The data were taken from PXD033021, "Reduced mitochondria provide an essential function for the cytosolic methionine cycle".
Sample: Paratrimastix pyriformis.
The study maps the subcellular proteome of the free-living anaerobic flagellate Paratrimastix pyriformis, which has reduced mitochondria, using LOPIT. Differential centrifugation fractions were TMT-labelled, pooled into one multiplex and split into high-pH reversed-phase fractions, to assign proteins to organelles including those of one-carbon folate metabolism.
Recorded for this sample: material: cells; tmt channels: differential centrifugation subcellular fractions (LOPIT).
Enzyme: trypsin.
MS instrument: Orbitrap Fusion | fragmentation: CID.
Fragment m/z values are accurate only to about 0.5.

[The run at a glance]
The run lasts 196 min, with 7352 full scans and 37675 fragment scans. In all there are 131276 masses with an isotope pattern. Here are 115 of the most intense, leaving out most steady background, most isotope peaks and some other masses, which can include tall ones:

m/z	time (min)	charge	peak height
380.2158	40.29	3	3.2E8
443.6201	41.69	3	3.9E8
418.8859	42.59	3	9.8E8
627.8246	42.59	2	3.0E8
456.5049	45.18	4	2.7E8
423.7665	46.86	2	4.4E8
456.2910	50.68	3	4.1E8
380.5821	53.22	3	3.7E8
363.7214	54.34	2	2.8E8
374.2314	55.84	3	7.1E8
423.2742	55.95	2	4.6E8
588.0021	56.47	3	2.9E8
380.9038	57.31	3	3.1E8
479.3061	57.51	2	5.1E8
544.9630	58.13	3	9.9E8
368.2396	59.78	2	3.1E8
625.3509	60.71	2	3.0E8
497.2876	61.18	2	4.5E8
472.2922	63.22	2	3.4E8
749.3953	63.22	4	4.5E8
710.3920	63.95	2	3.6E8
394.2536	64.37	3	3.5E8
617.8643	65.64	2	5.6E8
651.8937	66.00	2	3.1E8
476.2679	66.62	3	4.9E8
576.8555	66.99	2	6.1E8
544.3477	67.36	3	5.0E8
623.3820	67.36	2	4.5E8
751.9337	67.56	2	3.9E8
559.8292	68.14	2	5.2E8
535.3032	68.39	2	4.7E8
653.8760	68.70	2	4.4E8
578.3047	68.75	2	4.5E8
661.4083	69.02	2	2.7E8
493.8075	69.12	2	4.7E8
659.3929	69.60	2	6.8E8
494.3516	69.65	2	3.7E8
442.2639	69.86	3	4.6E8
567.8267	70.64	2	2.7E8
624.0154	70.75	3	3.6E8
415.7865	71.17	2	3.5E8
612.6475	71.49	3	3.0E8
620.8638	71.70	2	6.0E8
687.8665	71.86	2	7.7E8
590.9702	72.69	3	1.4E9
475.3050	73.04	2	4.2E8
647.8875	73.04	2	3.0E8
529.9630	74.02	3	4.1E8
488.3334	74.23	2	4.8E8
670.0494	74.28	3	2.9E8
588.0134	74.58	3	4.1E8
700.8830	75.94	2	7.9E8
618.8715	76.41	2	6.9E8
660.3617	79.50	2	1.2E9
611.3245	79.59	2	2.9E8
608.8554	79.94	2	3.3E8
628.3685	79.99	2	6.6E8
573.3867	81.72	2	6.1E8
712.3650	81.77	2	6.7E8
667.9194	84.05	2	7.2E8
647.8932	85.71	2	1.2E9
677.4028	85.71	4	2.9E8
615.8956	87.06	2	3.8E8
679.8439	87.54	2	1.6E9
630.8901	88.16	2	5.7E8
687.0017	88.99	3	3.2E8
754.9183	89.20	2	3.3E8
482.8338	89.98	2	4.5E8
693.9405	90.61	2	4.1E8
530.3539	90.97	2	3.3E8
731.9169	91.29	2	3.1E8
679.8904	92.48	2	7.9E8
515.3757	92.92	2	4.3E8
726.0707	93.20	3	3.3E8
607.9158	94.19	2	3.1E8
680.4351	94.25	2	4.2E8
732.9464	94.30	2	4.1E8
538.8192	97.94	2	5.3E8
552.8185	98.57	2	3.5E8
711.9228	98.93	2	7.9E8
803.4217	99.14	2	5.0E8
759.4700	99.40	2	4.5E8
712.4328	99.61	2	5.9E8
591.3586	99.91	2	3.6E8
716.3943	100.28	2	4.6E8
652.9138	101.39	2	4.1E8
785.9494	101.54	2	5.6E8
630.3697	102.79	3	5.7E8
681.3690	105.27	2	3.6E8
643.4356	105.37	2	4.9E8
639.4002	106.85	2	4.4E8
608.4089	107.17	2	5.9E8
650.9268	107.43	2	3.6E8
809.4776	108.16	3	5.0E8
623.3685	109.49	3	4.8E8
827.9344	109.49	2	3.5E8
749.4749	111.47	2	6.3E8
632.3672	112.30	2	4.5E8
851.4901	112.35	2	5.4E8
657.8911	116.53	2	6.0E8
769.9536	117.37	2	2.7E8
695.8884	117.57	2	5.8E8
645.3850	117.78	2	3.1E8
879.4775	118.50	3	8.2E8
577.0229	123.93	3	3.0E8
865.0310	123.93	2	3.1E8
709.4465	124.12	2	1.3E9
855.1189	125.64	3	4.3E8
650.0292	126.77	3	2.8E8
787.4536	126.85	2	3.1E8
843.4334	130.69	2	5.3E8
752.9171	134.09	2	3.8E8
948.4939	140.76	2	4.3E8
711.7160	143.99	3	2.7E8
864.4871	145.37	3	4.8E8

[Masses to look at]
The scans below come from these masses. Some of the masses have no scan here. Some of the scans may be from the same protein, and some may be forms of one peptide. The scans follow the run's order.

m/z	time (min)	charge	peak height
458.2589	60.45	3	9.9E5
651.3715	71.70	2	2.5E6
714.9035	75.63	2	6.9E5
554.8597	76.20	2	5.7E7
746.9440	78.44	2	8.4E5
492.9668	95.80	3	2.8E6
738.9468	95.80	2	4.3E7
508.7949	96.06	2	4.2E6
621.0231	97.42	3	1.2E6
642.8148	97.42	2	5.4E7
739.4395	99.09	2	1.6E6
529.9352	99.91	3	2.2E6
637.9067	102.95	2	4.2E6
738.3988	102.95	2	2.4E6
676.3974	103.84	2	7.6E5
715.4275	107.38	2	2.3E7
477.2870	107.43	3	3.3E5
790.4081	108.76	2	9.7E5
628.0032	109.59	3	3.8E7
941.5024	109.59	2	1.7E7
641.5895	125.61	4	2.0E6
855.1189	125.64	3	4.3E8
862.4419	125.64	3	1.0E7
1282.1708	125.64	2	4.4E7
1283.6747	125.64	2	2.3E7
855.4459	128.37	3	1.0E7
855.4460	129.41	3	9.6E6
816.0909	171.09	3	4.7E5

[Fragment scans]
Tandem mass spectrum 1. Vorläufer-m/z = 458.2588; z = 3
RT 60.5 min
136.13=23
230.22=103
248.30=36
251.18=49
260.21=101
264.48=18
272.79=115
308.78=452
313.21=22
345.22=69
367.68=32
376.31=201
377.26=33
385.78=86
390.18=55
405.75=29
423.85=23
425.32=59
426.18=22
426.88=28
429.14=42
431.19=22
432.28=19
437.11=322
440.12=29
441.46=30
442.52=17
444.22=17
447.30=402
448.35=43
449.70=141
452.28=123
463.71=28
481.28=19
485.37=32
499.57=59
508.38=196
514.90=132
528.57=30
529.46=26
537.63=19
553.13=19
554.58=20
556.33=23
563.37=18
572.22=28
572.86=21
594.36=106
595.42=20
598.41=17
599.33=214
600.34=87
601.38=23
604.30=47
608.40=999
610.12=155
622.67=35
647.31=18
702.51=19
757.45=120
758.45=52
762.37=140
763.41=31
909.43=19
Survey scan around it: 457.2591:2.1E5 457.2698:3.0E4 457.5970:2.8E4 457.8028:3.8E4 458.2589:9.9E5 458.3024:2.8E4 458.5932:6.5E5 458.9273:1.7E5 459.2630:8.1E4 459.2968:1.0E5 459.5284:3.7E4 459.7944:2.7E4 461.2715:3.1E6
Matched peaks:
y1	376.31
y2	447.30
y3	594.36
y4	757.45
y5++	437.11
y6++	514.90
b1	345.22
b2++	251.18
b3++	308.78
b4++	390.18
b5++	463.71
b3-NH3	599.33
b4-NH3	762.37
parent-H2O+++	452.28
Imm-Y	136.13
y1 13C	377.26
y2 13C	448.35
y3 13C	595.42
b3-NH3 13C	600.34
y4 13C	758.45
b4-NH3 13C	763.41
Suggested sequence: [TMT6plex]-DRDYFAK[TMT6plex]
Match probability: 99%
Runners-up: none in contention
From: Uncharacterized protein (PAPYR_6556, A0ABQ8UJJ6)

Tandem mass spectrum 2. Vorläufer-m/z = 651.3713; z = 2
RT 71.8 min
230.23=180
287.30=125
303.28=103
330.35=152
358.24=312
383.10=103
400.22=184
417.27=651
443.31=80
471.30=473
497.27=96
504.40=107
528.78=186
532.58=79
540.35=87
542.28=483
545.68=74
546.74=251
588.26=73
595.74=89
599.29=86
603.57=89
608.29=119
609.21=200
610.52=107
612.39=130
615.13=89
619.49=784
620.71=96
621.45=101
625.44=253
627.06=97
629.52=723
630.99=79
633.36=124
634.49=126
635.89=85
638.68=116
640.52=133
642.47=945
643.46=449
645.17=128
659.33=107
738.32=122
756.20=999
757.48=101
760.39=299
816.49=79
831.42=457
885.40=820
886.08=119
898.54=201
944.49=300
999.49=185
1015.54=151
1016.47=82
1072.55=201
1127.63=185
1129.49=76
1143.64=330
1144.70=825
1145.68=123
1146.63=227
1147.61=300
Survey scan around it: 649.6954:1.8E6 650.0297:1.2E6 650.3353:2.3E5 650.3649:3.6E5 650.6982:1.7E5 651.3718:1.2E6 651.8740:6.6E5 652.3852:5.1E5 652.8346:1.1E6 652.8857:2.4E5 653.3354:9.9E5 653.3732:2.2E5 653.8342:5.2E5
Matched peaks:
y2	303.28
y3	417.27
y5	659.33
y6	760.39
y7	831.42
y8	944.49
y9	1015.54
b1	287.30
b2	358.24
b3	471.30
b4	542.28
b7	885.40
b8	999.49
b9	1127.63
y3-NH3	400.22
b5-H2O	625.44
b6-H2O	738.32
a3	443.31
a2 or y5++	330.35
parent-H2O++	642.47
y9 13C	1016.47
Suggested sequence: [TMT6plex]-GALATLENQR
Match probability: 99%
Runners-up: none in contention
From: Uncharacterized protein (PAPYR_306, A0ABQ8UX58)

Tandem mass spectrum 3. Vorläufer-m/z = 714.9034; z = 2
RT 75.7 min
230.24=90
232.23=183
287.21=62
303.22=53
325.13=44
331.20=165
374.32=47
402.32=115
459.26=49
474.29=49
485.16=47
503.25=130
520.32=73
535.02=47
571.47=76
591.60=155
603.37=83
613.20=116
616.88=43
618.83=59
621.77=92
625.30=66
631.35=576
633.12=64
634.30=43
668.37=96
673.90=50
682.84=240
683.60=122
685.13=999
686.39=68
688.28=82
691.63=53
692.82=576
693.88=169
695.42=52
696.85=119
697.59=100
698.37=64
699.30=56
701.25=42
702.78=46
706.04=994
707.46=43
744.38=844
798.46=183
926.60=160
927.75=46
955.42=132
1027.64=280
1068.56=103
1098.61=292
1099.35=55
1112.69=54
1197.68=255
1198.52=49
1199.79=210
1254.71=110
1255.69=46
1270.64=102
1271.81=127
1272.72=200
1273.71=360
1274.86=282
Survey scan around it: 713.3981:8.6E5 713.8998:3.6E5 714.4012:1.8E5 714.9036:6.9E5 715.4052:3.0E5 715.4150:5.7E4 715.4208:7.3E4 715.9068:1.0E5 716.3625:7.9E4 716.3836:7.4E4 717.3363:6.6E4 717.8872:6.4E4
Matched peaks:
y2	232.23
y4	474.29
y6	685.13
y7	798.46
y8	926.60
y9	1027.64
y10	1098.61
b1	331.20
b2	402.32
b3	503.25
b4	631.35
b5	744.38
b7	955.42
b8	1068.56
b9	1197.68
b10	1254.71
y6-NH3	668.37
b3-H2O	485.16
b4-H2O	613.20
a1	303.22
a2	374.32
a4	603.37
parent-H2O++	706.04
y8 13C	927.75
b9 13C	1198.52
b10 13C	1255.69
Suggested sequence: [TMT6plex]-TATQIPNIEGR
Match probability: 99%
Runners-up: none in contention
From: Cobalamin synthesis protein P47K (PAPYR_6463, A0ABQ8UME8)

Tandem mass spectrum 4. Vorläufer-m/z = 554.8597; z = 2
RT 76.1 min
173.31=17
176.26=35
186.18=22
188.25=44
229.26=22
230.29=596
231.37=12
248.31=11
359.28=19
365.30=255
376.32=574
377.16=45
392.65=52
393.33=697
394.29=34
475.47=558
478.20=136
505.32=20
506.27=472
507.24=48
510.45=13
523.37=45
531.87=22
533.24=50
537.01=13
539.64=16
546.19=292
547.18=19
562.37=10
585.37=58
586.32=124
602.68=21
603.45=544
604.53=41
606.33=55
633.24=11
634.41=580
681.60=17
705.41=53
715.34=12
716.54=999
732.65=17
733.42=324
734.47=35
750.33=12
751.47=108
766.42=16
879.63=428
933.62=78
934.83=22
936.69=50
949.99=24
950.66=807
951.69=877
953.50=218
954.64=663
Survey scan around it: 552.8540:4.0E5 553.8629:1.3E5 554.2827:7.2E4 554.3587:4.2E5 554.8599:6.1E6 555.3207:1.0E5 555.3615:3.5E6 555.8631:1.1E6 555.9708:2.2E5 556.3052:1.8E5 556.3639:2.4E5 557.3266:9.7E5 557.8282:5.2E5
Matched peaks: no ion series assigned
Suggested sequence: unassigned

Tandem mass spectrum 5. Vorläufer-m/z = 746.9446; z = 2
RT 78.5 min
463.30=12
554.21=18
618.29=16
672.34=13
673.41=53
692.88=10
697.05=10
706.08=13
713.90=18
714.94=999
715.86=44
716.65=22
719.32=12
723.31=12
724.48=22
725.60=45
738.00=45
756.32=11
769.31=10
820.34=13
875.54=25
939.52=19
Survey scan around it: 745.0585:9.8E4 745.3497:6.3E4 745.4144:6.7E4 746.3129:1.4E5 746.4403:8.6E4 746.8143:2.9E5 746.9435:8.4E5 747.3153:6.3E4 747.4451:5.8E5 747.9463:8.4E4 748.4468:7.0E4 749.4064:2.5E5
Matched peaks:
y2	463.30
y4	673.41
y6	875.54
b4	719.32
parent-H2O++	738.00
Suggested sequence: [TMT6plex]-M[Oxidation]QITTPISK[TMT6plex]
Match probability: 90%
Runners-up: none in contention
From: Integral membrane protein (PAPYR_6444, A0ABQ8UJP0)

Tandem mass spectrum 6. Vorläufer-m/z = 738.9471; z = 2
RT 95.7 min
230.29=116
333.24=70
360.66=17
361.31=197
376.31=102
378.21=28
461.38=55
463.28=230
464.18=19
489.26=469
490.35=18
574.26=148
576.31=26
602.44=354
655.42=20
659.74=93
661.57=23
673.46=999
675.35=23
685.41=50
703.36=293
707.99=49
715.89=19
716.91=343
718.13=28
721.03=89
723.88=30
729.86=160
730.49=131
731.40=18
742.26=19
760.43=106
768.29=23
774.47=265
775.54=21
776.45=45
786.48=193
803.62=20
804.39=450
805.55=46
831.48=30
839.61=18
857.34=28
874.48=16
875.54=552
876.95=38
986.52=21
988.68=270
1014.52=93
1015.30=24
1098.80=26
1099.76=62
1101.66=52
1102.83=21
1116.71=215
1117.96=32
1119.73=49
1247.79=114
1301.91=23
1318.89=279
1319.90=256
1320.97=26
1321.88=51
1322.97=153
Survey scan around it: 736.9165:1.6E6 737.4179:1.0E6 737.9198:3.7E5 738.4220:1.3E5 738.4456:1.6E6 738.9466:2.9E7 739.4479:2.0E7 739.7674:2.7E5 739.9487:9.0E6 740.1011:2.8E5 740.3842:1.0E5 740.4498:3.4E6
Compared with scan 5, this peptide measures about 16.00 Da lighter. The peaks in common include scan 5's y2, y4 and y6. Moved by the same mass: scan 5's b4 to 703.36.
Matched peaks:
y1	376.31
y2	463.28
y3	576.31
y4	673.46
y5	774.47
y6	875.54
y7	988.68
y8	1116.71
b1	361.31
b2	489.26
b3	602.44
b4	703.36
b5	804.39
b7	1014.52
b8	1101.66
y4-H2O	655.42
y8-H2O	1098.80
y8-NH3	1099.76
b4-H2O	685.41
b5-H2O	786.48
a1	333.24
a2	461.38
a3	574.26
a4	675.35
a5	776.45
a7	986.52
parent-H2O++	729.86
y2 13C	464.18
b2 13C	490.35
y5 13C	775.54
b5 13C	805.55
b8 13C	1102.83
Suggested sequence: [TMT6plex]-MQITTPISK[TMT6plex]
Match probability: 99%
Runners-up: none in contention
From: Integral membrane protein (PAPYR_6444, A0ABQ8UJP0)

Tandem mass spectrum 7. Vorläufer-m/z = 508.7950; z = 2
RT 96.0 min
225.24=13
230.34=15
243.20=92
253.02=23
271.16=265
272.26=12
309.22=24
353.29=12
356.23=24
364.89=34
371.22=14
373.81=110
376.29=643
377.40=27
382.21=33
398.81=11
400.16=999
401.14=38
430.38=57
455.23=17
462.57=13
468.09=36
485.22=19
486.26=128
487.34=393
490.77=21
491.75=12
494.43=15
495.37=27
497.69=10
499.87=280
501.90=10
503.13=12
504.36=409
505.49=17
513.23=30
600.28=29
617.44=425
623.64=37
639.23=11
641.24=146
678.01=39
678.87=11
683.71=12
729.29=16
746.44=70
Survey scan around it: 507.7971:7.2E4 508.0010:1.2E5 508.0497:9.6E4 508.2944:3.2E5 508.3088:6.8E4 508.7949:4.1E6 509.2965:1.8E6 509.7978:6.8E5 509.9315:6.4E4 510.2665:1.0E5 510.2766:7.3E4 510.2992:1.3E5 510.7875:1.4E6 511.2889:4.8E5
Matched peaks: no ion series assigned
Suggested sequence: none found

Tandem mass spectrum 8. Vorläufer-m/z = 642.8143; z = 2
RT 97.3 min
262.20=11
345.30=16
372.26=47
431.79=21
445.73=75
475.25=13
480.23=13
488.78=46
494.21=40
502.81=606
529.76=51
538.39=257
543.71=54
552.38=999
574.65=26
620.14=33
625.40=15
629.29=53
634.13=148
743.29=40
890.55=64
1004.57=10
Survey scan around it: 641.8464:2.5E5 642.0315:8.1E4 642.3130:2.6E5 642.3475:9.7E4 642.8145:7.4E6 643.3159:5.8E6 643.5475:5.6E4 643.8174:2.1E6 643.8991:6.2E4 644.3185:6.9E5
Matched peaks:
b1	345.30
b3	629.29
b4++	372.26
b5	890.55
b5++	445.73
b6	1004.57
b6++	502.81
b7++	552.38
parent-H2O++	634.13
Suggested sequence: [TMT6plex]-DFHNFNVY
Match probability: 99%
Runners-up: none in contention
From: Cobalamin synthesis protein P47K (PAPYR_6463, A0ABQ8UME8)

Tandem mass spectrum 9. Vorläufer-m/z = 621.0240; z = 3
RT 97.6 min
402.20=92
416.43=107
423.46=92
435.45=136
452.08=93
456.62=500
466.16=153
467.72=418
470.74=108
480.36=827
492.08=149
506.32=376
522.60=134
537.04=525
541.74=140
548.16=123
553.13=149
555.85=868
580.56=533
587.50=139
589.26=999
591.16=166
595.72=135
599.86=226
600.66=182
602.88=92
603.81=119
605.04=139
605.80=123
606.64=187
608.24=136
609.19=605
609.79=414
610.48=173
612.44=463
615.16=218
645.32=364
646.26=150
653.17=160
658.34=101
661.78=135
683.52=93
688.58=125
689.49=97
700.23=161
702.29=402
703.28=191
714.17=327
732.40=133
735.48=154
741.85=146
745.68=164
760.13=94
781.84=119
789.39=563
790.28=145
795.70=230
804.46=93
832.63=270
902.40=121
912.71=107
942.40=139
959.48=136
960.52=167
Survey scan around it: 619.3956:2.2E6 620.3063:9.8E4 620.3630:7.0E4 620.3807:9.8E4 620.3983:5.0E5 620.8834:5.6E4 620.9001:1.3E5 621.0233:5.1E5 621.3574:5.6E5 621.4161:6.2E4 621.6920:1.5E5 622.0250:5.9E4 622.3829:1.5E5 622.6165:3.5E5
Matched peaks:
y4	548.16
y5	645.32
y6	702.29
y7	789.39
y8	902.40
b6	959.48
b6++	480.36
b7++	537.04
b8++	580.56
b9++	609.19
b11++	714.17
b12++	795.70
parent-H2O+++	615.16
y5 13C	646.26
y6 13C	703.28
y7 13C	790.28
Suggested sequence: [TMT6plex]-RLYPAELSGPLYPR
Match probability: 99%
Runners-up: none in contention
From: Cobalamin synthesis protein P47K (PAPYR_6463, A0ABQ8UME8)

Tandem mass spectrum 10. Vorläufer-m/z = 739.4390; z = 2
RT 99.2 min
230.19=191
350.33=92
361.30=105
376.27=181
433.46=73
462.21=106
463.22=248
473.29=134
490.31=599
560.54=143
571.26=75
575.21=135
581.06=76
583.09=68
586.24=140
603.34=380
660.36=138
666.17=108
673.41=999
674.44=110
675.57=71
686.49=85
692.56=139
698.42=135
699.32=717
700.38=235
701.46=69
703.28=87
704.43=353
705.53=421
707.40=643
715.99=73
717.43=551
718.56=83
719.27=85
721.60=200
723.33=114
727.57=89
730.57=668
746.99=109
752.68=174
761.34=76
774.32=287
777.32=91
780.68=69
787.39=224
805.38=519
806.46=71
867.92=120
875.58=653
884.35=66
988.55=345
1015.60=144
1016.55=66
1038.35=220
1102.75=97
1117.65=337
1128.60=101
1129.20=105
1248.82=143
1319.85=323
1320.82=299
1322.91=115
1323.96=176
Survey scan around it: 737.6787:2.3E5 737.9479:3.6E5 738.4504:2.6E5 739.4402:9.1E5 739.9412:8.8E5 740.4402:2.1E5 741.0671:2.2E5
Against scan 6, the neutral mass is about 0.98 Da heavier. Shared peaks include scan 6's b1, y1, y2, y4, y5, y6 and y7.
Matched peaks:
y1	376.27
y2	463.22
y4	673.41
y5	774.32
y6	875.58
y7	988.55
y8	1117.65
b1	361.30
b2	490.31
b3	603.34
b4	704.43
b5	805.38
b7	1015.60
b8	1102.75
b2-NH3	473.29
b3-NH3	586.24
b4-H2O	686.49
b5-H2O	787.39
b6-H2O	884.35
a2	462.21
a3	575.21
parent-H2O++	730.57
y4 13C	674.44
b5 13C	806.46
b7 13C	1016.55
Suggested sequence: [TMT6plex]-MQ[Deamidated]ITTPISK[TMT6plex]
Match probability: 99%
Runners-up: none in contention
From: Integral membrane protein (PAPYR_6444, A0ABQ8UJP0)

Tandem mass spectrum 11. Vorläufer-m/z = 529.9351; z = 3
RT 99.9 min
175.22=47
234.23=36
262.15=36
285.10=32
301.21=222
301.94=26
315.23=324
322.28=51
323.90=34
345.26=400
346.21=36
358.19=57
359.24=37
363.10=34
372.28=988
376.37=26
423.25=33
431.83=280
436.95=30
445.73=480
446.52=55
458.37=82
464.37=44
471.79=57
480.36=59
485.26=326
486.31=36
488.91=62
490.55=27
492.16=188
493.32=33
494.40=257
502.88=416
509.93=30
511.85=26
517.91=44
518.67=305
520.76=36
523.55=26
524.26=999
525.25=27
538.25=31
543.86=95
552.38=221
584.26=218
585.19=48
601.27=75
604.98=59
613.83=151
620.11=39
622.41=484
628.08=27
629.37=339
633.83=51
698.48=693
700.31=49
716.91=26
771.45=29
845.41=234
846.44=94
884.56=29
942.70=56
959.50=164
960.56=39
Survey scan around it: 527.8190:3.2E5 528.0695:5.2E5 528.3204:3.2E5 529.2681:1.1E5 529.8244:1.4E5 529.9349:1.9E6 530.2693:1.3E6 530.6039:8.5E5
Compared with scan 8, the neutral mass is about 303.17 Da heavier. Recurring here: that scan's b1, b3, b4++, b5++, b6++ and b7++.
Matched peaks:
y1	175.22
y2	322.28
y3	485.26
y4	584.26
y6	845.41
y6++	423.25
y7	959.50
y7++	480.36
y9++	622.41
b1	345.26
b2	492.16
b3	629.37
b3++	315.23
b4++	372.28
b5++	445.73
b6++	502.88
b7++	552.38
b8++	633.83
a2	464.37
a3	601.27
y5 or b9-H2O++	698.48
parent-H2O+++	524.26
y3 13C	486.31
b2 13C	493.32
y4 13C	585.19
y6 13C	846.44
y7 13C	960.56
Suggested sequence: [TMT6plex]-DFHNFNVYFR
Match probability: 99%
Runners-up: none in contention
From: Cobalamin synthesis protein P47K (PAPYR_6463, A0ABQ8UME8)

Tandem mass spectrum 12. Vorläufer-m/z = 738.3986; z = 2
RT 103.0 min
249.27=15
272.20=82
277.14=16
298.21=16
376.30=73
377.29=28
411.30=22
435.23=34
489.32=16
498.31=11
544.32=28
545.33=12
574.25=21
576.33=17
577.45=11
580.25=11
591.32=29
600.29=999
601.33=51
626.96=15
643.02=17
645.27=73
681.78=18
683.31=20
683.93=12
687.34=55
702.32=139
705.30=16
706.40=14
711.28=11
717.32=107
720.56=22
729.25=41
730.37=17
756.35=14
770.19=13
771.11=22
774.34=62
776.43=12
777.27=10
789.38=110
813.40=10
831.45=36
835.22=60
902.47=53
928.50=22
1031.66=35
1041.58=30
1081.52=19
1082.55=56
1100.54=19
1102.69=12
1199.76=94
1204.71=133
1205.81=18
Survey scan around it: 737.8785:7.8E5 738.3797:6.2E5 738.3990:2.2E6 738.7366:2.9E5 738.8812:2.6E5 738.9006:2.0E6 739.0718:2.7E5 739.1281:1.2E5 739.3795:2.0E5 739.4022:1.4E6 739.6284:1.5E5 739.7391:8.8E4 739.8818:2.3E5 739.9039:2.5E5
Against scan 9, the neutral mass is about 385.27 Da lighter. The peaks in common include that scan's y5, y6, y7 and y8. Moved by the same mass: scan 9's b6 to 574.25 (b5 here).
Matched peaks:
y2	272.20
y3	435.23
y5	645.27
y6	702.32
y7	789.38
y8	902.47
y9	1031.66
y11	1199.76
y11++	600.29
b5	574.25
b6	687.34
b7	774.34
b8	831.45
b9	928.50
b10	1041.58
b11	1204.71
y11-H2O++	591.32
b11 13C	1205.81
Suggested sequence: LYPAELSGPLYPR
Match probability: 99%
Runners-up: none in contention
From: Cobalamin synthesis protein P47K (PAPYR_6463, A0ABQ8UME8)

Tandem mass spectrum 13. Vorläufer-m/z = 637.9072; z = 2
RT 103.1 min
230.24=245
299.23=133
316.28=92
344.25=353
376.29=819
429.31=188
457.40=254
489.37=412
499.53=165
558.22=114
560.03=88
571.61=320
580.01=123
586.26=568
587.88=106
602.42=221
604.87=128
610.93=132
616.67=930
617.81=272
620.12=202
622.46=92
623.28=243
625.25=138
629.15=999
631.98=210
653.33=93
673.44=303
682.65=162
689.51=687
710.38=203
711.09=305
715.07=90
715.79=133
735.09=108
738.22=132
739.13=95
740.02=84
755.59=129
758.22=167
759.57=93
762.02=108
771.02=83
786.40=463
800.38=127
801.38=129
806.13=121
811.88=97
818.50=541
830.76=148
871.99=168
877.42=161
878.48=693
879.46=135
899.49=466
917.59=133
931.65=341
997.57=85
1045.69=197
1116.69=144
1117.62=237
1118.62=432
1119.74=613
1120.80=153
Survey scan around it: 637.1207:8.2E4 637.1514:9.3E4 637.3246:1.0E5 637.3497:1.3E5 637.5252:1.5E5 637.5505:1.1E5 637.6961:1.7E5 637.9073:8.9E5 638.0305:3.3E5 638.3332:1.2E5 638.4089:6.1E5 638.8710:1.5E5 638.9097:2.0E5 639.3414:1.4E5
Matched peaks:
y1	376.29
y2	489.37
y3	602.42
y4	689.51
y5	818.50
y6	931.65
b1	344.25
b2	457.40
b3	586.26
b4	673.44
b5	786.40
b6	899.49
a1	316.28
a2	429.31
parent-H2O++	629.15
Suggested sequence: [TMT6plex]-NLESLIK[TMT6plex]
Match probability: 95%
Runners-up: none in contention
From: Cobalamin synthesis protein P47K (PAPYR_6463, A0ABQ8UME8)

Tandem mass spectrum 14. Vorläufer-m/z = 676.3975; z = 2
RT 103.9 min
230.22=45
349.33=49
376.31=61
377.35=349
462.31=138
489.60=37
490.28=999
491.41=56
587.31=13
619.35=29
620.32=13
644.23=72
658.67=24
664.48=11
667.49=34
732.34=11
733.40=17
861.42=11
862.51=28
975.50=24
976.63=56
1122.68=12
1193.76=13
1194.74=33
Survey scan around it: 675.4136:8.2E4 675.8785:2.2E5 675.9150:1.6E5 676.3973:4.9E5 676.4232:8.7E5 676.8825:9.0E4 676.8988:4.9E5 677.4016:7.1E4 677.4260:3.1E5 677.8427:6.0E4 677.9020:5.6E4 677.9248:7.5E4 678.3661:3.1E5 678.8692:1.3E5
Matched peaks:
y1	376.31
y5	862.51
y6	975.50
b1	377.35
b2	490.28
b3	619.35
b4	732.34
b5	861.42
b6	976.63
a1	349.33
a2	462.31
parent-H2O++	667.49
Suggested sequence: [TMT6plex]-FIEIEDK[TMT6plex]
Match probability: 99%
Runners-up: none in contention
From: Cobalamin synthesis protein P47K (PAPYR_6463, A0ABQ8UME8)

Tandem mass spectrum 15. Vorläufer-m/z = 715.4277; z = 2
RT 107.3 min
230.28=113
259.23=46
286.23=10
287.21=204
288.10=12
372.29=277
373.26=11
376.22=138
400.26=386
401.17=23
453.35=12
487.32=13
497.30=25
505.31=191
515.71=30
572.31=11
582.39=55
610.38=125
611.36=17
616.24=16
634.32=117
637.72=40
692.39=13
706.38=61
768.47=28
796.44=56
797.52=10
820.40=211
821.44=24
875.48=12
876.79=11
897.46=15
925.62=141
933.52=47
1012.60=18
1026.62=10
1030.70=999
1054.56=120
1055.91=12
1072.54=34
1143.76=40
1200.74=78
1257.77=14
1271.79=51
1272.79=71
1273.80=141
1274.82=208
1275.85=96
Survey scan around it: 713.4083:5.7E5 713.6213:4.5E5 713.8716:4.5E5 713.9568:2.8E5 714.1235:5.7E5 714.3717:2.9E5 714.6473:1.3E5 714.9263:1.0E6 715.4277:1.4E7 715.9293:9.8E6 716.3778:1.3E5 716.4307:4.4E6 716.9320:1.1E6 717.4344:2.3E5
Matched peaks:
y1	376.22
y2	505.31
y3	634.32
y4	820.40
y5	933.52
y6	1030.70
y6++	515.71
y7	1143.76
b1	287.21
b2	400.26
b3	497.30
b4	610.38
b5	796.44
b6	925.62
b7	1054.56
y6-H2O	1012.60
a1	259.23
a2	372.29
a4	582.39
a5	768.47
parent-H2O++	706.38
b2 13C	401.17
b4 13C	611.36
b5 13C	797.52
y4 13C	821.44
Suggested sequence: [TMT6plex]-GLPIWEEK[TMT6plex]
Match probability: 99%
Runners-up: none in contention
From: Cobalamin synthesis protein P47K (PAPYR_6463, A0ABQ8UME8)

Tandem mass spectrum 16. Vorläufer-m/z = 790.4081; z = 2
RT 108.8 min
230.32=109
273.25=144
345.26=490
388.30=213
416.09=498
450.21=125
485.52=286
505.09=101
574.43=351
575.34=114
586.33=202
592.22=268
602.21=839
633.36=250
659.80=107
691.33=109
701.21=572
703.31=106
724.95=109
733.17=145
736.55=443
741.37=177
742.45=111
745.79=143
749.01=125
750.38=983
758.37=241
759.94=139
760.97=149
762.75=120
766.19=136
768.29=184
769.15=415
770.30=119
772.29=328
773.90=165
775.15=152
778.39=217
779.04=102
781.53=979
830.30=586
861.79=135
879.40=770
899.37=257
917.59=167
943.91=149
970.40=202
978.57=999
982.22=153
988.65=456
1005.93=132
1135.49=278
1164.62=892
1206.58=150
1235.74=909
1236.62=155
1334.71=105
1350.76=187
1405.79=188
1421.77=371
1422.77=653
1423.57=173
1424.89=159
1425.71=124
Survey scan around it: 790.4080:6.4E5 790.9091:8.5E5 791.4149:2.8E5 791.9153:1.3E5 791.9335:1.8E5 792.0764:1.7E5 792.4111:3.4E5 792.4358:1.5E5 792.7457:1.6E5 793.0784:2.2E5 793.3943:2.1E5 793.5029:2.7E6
Matched peaks:
y5	592.22
y7	750.38
y8	879.40
y9	978.57
y10	1164.62
y11	1235.74
b1	345.26
b2	416.09
b3	602.21
b4	701.21
b5	830.30
b6	917.59
b7	988.65
b8	1135.49
b9	1206.58
b10	1334.71
b11	1405.79
b6-H2O	899.37
b7-H2O	970.40
a2	388.30
a3 or y5-H2O	574.43
parent-H2O++	781.53
y11 13C	1236.62
Suggested sequence: [TMT6plex]-DAWVESAFAQAR
Match probability: 99%
Runners-up: none in contention
From: Uncharacterized protein (PAPYR_6556, A0ABQ8UJJ6)

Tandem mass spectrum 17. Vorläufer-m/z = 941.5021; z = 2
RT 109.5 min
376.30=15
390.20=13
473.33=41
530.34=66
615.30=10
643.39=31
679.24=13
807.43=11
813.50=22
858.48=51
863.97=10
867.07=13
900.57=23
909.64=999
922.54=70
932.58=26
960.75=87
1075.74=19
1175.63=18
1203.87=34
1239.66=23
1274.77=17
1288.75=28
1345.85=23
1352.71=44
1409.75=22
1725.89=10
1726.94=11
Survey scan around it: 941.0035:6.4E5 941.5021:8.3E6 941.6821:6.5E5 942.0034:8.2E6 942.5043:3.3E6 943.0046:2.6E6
Matched peaks:
y1	376.30
y2	473.33
y3	530.34
y4	643.39
y6	813.50
y7	960.75
y10	1203.87
y12	1345.85
b1	390.20
b6	807.43
b7	922.54
b10	1239.66
b11	1352.71
b12	1409.75
parent-H2O++	932.58
Suggested sequence: [TMT6plex]-C[Carbamidomethyl]M[Oxidation]AAGADFGLLGPK[TMT6plex]
Match probability: 99%
Runners-up: none in contention
From: Cobalamin synthesis protein P47K (PAPYR_6463, A0ABQ8UME8)

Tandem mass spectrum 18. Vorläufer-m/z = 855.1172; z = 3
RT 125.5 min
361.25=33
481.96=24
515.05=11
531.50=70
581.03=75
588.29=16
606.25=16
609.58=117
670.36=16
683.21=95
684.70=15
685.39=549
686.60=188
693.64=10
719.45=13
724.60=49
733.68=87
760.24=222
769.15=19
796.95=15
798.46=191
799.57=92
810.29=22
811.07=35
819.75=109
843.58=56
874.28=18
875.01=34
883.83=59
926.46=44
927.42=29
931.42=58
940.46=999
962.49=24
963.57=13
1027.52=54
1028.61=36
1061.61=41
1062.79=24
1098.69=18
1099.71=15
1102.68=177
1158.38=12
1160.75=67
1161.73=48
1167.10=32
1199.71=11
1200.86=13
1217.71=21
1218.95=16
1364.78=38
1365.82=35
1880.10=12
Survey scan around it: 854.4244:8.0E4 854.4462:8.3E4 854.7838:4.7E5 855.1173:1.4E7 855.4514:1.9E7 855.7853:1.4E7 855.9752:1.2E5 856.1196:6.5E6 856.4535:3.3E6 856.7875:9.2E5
Compared with scan 3, this peptide measures about 1134.54 Da heavier. Recurring here: scan 3's y6, y7, y8, y9 and y10.
Matched peaks:
y3	361.25
y5	588.29
y6	685.39
y7	798.46
y8	926.46
y9	1027.52
y10	1098.69
y11	1199.71
b4	670.36
b6	962.49
b6++	481.96
b7	1061.61
b7++	531.50
b8	1160.75
b8++	581.03
b9	1217.71
b9++	609.58
b10	1364.78
b10++	683.21
b11++	733.68
b13++	819.75
b14++	883.83
b15++	940.46
b19++	1167.10
b11-H2O++	724.60
b12-H2O++	760.24
b13-H2O++	810.29
y7 13C	799.57
y8 13C	927.42
b6 13C	963.57
y9 13C	1028.61
b7 13C	1062.79
y10 13C	1099.71
b8 13C	1161.73
b10 13C	1365.82
Suggested sequence: [TMT6plex]-QSPQYEVVGFTATQIPNIEGR
Match probability: 99%
Runners-up: none in contention
From: Cobalamin synthesis protein P47K (PAPYR_6463, A0ABQ8UME8)

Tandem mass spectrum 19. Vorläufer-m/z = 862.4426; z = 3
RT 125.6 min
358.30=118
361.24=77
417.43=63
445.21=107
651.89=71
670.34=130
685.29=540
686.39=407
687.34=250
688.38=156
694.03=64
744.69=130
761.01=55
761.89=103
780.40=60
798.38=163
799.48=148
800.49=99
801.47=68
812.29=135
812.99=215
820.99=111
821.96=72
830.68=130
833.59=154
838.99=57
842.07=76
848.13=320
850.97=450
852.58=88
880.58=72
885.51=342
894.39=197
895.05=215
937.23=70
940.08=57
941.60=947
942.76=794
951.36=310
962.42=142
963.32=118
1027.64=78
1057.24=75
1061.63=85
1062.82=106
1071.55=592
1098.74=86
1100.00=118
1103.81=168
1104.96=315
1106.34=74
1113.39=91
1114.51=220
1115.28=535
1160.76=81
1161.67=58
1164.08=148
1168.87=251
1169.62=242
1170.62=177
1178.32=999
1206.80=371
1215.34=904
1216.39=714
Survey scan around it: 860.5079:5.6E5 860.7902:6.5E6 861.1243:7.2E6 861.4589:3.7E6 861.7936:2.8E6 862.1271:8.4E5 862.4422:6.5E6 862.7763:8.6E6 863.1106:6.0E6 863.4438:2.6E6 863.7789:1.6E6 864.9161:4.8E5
Matched peaks: no ion series assigned
Suggested sequence: unknown

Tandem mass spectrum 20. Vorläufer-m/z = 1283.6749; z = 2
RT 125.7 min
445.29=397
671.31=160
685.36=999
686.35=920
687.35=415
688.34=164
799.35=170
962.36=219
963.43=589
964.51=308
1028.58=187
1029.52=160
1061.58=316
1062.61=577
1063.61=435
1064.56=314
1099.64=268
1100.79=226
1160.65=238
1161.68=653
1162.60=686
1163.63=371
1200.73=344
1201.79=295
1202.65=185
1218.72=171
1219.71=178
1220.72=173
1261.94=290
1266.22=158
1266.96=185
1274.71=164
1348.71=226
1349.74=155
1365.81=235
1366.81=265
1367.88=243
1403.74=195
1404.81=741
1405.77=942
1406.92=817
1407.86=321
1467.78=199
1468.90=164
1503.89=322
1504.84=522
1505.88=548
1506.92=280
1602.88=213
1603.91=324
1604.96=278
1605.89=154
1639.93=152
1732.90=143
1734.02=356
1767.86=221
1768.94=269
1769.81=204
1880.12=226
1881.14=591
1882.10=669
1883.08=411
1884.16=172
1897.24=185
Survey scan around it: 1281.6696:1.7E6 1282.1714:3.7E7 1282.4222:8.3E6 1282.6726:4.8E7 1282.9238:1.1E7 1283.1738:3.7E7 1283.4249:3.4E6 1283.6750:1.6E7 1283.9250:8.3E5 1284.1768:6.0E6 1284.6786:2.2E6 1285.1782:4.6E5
Matched peaks:
y7	799.35
y9	1028.58
y10	1099.64
y11	1200.73
y13	1404.81
y14	1503.89
y15	1602.88
b2	445.29
b7	1061.58
b8	1160.65
y10 13C	1100.79
y11 13C	1201.79
Suggested sequence: [TMT6plex]-QSPQYEVVGFTATQIPN[Deamidated]IEGR via the M+2 peak
Match probability: 40%
Runners-up: [TMT6plex]-QSPQYEVVGFTATQ[Deamidated]IPNIEGR via the M+2 peak (prob. 20%); something unlisted (prob. 40%)
From: Cobalamin synthesis protein P47K (PAPYR_6463, A0ABQ8UME8), if the peptide is right

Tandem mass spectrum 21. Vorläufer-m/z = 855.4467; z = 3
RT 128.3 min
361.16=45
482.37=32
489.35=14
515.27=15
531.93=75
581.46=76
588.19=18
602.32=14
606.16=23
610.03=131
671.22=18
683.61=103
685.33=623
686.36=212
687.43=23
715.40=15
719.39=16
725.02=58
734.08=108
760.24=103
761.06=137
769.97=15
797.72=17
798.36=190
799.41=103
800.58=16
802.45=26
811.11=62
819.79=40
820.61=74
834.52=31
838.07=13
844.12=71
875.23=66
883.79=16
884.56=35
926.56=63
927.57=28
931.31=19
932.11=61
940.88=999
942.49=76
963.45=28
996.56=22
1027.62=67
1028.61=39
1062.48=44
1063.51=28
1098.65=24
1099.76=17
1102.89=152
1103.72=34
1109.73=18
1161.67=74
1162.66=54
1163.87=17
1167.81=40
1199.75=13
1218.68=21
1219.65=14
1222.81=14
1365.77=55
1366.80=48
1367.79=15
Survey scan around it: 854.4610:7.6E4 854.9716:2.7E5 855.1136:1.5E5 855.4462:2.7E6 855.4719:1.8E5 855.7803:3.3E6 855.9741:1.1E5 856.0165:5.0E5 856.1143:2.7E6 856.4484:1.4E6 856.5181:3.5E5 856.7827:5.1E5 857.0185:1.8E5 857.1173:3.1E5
Against scan 18, this peptide measures about 0.99 Da heavier. The peaks in common include scan 18's b11++, b15++, y3, y6, y7, y8, y9 and y10.
Matched peaks:
y3	361.16
y6	685.33
y7	798.36
y8	926.56
y9	1027.62
y10	1098.65
b5	834.52
b6	963.45
b7	1062.48
b8	1161.67
b9	1218.68
b9++	610.03
b10	1365.77
b10++	683.61
b11++	734.08
b15++	940.88
b18++	1102.89
b11-H2O++	725.02
b12-H2O++	760.24
b13-H2O++	811.11
y6 13C	686.36
y7 13C	799.41
y8 13C	927.57
y9 13C	1028.61
b7 13C	1063.51
y10 13C	1099.76
b8 13C	1162.66
b9 13C	1219.65
b10 13C	1366.80
Suggested sequence: [TMT6plex]-Q[Deamidated]SPQYEVVGFTATQIPNIEGR
Match probability: 70%
Runners-up: [TMT6plex]-QSPQ[Deamidated]YEVVGFTATQIPNIEGR (prob. 30%)
Positional isomers that this scan does not fully resolve.
From: Cobalamin synthesis protein P47K (PAPYR_6463, A0ABQ8UME8)

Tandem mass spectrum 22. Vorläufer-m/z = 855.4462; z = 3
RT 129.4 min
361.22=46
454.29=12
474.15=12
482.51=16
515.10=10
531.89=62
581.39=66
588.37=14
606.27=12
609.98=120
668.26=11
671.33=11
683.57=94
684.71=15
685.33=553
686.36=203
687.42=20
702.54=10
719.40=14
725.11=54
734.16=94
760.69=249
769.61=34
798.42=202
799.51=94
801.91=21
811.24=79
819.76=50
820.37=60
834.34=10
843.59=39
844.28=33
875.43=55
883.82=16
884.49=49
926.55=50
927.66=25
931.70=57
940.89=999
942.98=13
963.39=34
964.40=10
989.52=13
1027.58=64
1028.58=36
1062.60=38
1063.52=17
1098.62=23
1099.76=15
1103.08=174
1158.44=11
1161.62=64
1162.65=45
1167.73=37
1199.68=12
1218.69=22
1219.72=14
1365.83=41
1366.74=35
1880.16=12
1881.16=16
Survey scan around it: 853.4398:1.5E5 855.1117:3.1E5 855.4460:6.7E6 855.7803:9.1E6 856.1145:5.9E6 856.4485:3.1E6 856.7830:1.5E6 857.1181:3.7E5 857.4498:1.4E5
Against scan 18, the neutral mass is about 0.99 Da heavier. Shared peaks include that scan's y3, y5, y6, y7, y8, y9, y10 and y11.
Matched peaks:
y3	361.22
y5	588.37
y6	685.33
y7	798.42
y8	926.55
y9	1027.58
y10	1098.62
y11	1199.68
b6	963.39
b7	1062.60
b7++	531.89
b8	1161.62
b8++	581.39
b9	1218.69
b9++	609.98
b10	1365.83
b10++	683.57
b11++	734.16
b12++	769.61
b15++	940.89
b11-H2O++	725.11
b12-H2O++	760.69
b15-H2O++	931.70
y6 13C	686.36
y7 13C	799.51
y8 13C	927.66
b6 13C	964.40
y9 13C	1028.58
b7 13C	1063.52
y10 13C	1099.76
b8 13C	1162.65
b9 13C	1219.72
b10 13C	1366.74
Suggested sequence: [TMT6plex]-Q[Deamidated]SPQYEVVGFTATQIPNIEGR
Match probability: 75%
Runners-up: [TMT6plex]-QSPQ[Deamidated]YEVVGFTATQIPNIEGR (prob. 25%)
Positional isomers that this scan does not fully resolve.
From: Cobalamin synthesis protein P47K (PAPYR_6463, A0ABQ8UME8)

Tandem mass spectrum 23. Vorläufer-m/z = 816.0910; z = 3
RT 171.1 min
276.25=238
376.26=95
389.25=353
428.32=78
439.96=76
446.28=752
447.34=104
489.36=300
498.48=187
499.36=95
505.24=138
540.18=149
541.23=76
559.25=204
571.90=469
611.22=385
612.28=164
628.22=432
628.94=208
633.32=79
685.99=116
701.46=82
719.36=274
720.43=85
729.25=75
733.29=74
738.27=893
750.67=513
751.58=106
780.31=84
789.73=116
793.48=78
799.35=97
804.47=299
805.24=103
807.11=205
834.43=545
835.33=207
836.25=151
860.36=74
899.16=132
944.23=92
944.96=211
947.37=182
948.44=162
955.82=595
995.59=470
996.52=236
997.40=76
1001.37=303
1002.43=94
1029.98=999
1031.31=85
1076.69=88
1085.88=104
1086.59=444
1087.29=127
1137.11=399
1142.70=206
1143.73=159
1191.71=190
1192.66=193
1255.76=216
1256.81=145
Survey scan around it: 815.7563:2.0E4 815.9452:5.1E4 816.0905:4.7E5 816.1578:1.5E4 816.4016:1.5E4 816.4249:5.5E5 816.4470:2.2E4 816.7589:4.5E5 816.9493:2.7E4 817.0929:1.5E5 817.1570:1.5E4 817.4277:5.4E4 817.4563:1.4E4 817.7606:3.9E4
Matched peaks:
y2	276.25
y3	389.25
y4	446.28
y5	559.25
y6	719.36
y7	834.43
y8	947.37
y9	1076.69
y10	1191.71
b2	540.18
b3	611.22
b7	995.59
b7++	498.48
b8	1142.70
b8++	571.90
b9	1255.76
b9++	628.22
b10++	685.99
b11++	750.67
b12++	807.11
b15++	1001.37
b16++	1029.98
y4-H2O	428.32
y6-H2O	701.46
y4 13C	447.34
b3 13C	612.28
y6 13C	720.43
y7 13C	835.33
b7 13C	996.52
b8 13C	1143.73
b9 13C	1256.81
Suggested sequence: [TMT6plex]-FYAPSTVFIDEIDC[Carbamidomethyl]LGLTR
Match probability: 99%
Runners-up: none in contention
From: Katanin p60 ATPase-containing subunit A1 (KATNA1, A0ABQ8UK73)

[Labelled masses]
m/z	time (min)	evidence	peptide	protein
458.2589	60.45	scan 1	[TMT6plex]-DRDYFAK[TMT6plex]	Uncharacterized protein (A0ABQ8UJJ6)
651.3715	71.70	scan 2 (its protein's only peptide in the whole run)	[TMT6plex]-GALATLENQR	Uncharacterized protein (A0ABQ8UX58) (rests on one peptide)
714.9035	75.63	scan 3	[TMT6plex]-TATQIPNIEGR	Cobalamin synthesis protein P47K (A0ABQ8UME8)
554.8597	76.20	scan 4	unlabelled	-
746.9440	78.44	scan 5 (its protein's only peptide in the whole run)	[TMT6plex]-M[Oxidation]QITTPISK[TMT6plex]	Integral membrane protein (A0ABQ8UJP0) (rests on one peptide)
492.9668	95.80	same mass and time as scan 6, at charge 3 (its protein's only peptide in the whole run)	[TMT6plex]-MQITTPISK[TMT6plex]	Integral membrane protein (A0ABQ8UJP0) (rests on one peptide)
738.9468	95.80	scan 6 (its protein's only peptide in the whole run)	[TMT6plex]-MQITTPISK[TMT6plex]	Integral membrane protein (A0ABQ8UJP0) (rests on one peptide)
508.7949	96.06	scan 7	unlabelled	-
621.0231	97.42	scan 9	[TMT6plex]-RLYPAELSGPLYPR	Cobalamin synthesis protein P47K (A0ABQ8UME8)
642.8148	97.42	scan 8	[TMT6plex]-DFHNFNVY	Cobalamin synthesis protein P47K (A0ABQ8UME8)
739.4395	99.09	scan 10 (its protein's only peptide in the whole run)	[TMT6plex]-MQ[Deamidated]ITTPISK[TMT6plex]	Integral membrane protein (A0ABQ8UJP0) (rests on one peptide)
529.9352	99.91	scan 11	[TMT6plex]-DFHNFNVYFR	Cobalamin synthesis protein P47K (A0ABQ8UME8)
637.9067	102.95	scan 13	[TMT6plex]-NLESLIK[TMT6plex]	Cobalamin synthesis protein P47K (A0ABQ8UME8)
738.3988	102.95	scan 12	LYPAELSGPLYPR	Cobalamin synthesis protein P47K (A0ABQ8UME8)
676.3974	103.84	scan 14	[TMT6plex]-FIEIEDK[TMT6plex]	Cobalamin synthesis protein P47K (A0ABQ8UME8)
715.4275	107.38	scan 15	[TMT6plex]-GLPIWEEK[TMT6plex]	Cobalamin synthesis protein P47K (A0ABQ8UME8)
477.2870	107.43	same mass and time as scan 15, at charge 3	[TMT6plex]-GLPIWEEK[TMT6plex]	Cobalamin synthesis protein P47K (A0ABQ8UME8)
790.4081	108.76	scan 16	[TMT6plex]-DAWVESAFAQAR	Uncharacterized protein (A0ABQ8UJJ6)
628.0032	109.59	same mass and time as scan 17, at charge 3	[TMT6plex]-C[Carbamidomethyl]M[Oxidation]AAGADFGLLGPK[TMT6plex]	Cobalamin synthesis protein P47K (A0ABQ8UME8)
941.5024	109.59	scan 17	[TMT6plex]-C[Carbamidomethyl]M[Oxidation]AAGADFGLLGPK[TMT6plex]	Cobalamin synthesis protein P47K (A0ABQ8UME8)
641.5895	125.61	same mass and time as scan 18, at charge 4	[TMT6plex]-QSPQYEVVGFTATQIPNIEGR	Cobalamin synthesis protein P47K (A0ABQ8UME8)
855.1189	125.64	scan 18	[TMT6plex]-QSPQYEVVGFTATQIPNIEGR	Cobalamin synthesis protein P47K (A0ABQ8UME8)
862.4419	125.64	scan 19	unlabelled	-
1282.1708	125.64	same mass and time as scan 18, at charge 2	[TMT6plex]-QSPQYEVVGFTATQIPNIEGR	Cobalamin synthesis protein P47K (A0ABQ8UME8)
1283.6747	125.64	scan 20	[TMT6plex]-QSPQYEVVGFTATQIPN[Deamidated]IEGR via the M+2 peak (only a guess)	Cobalamin synthesis protein P47K (A0ABQ8UME8), if the peptide is right
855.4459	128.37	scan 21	[TMT6plex]-Q[Deamidated]SPQYEVVGFTATQIPNIEGR (site uncertain)	Cobalamin synthesis protein P47K (A0ABQ8UME8)
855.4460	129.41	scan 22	[TMT6plex]-Q[Deamidated]SPQYEVVGFTATQIPNIEGR (site uncertain)	Cobalamin synthesis protein P47K (A0ABQ8UME8)
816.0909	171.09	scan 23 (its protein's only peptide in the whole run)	[TMT6plex]-FYAPSTVFIDEIDC[Carbamidomethyl]LGLTR	KATNA1 (rests on one peptide)

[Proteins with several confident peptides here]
- Scans 1 and 16: 2 peptides of Uncharacterized protein (PAPYR_6556, A0ABQ8UJJ6). These scans cover residues 117-128 and 144-150 of its 1809 residues.
- Scans 3, 8, 9, 11, 12, 13, 14, 15, 17, 18, 21 and 22: 10 peptides of Cobalamin synthesis protein P47K (PAPYR_6463, A0ABQ8UME8). These scans cover residues 348-354, 576-634 and 660-673 of its 1007 residues. Scan 20 may belong here too.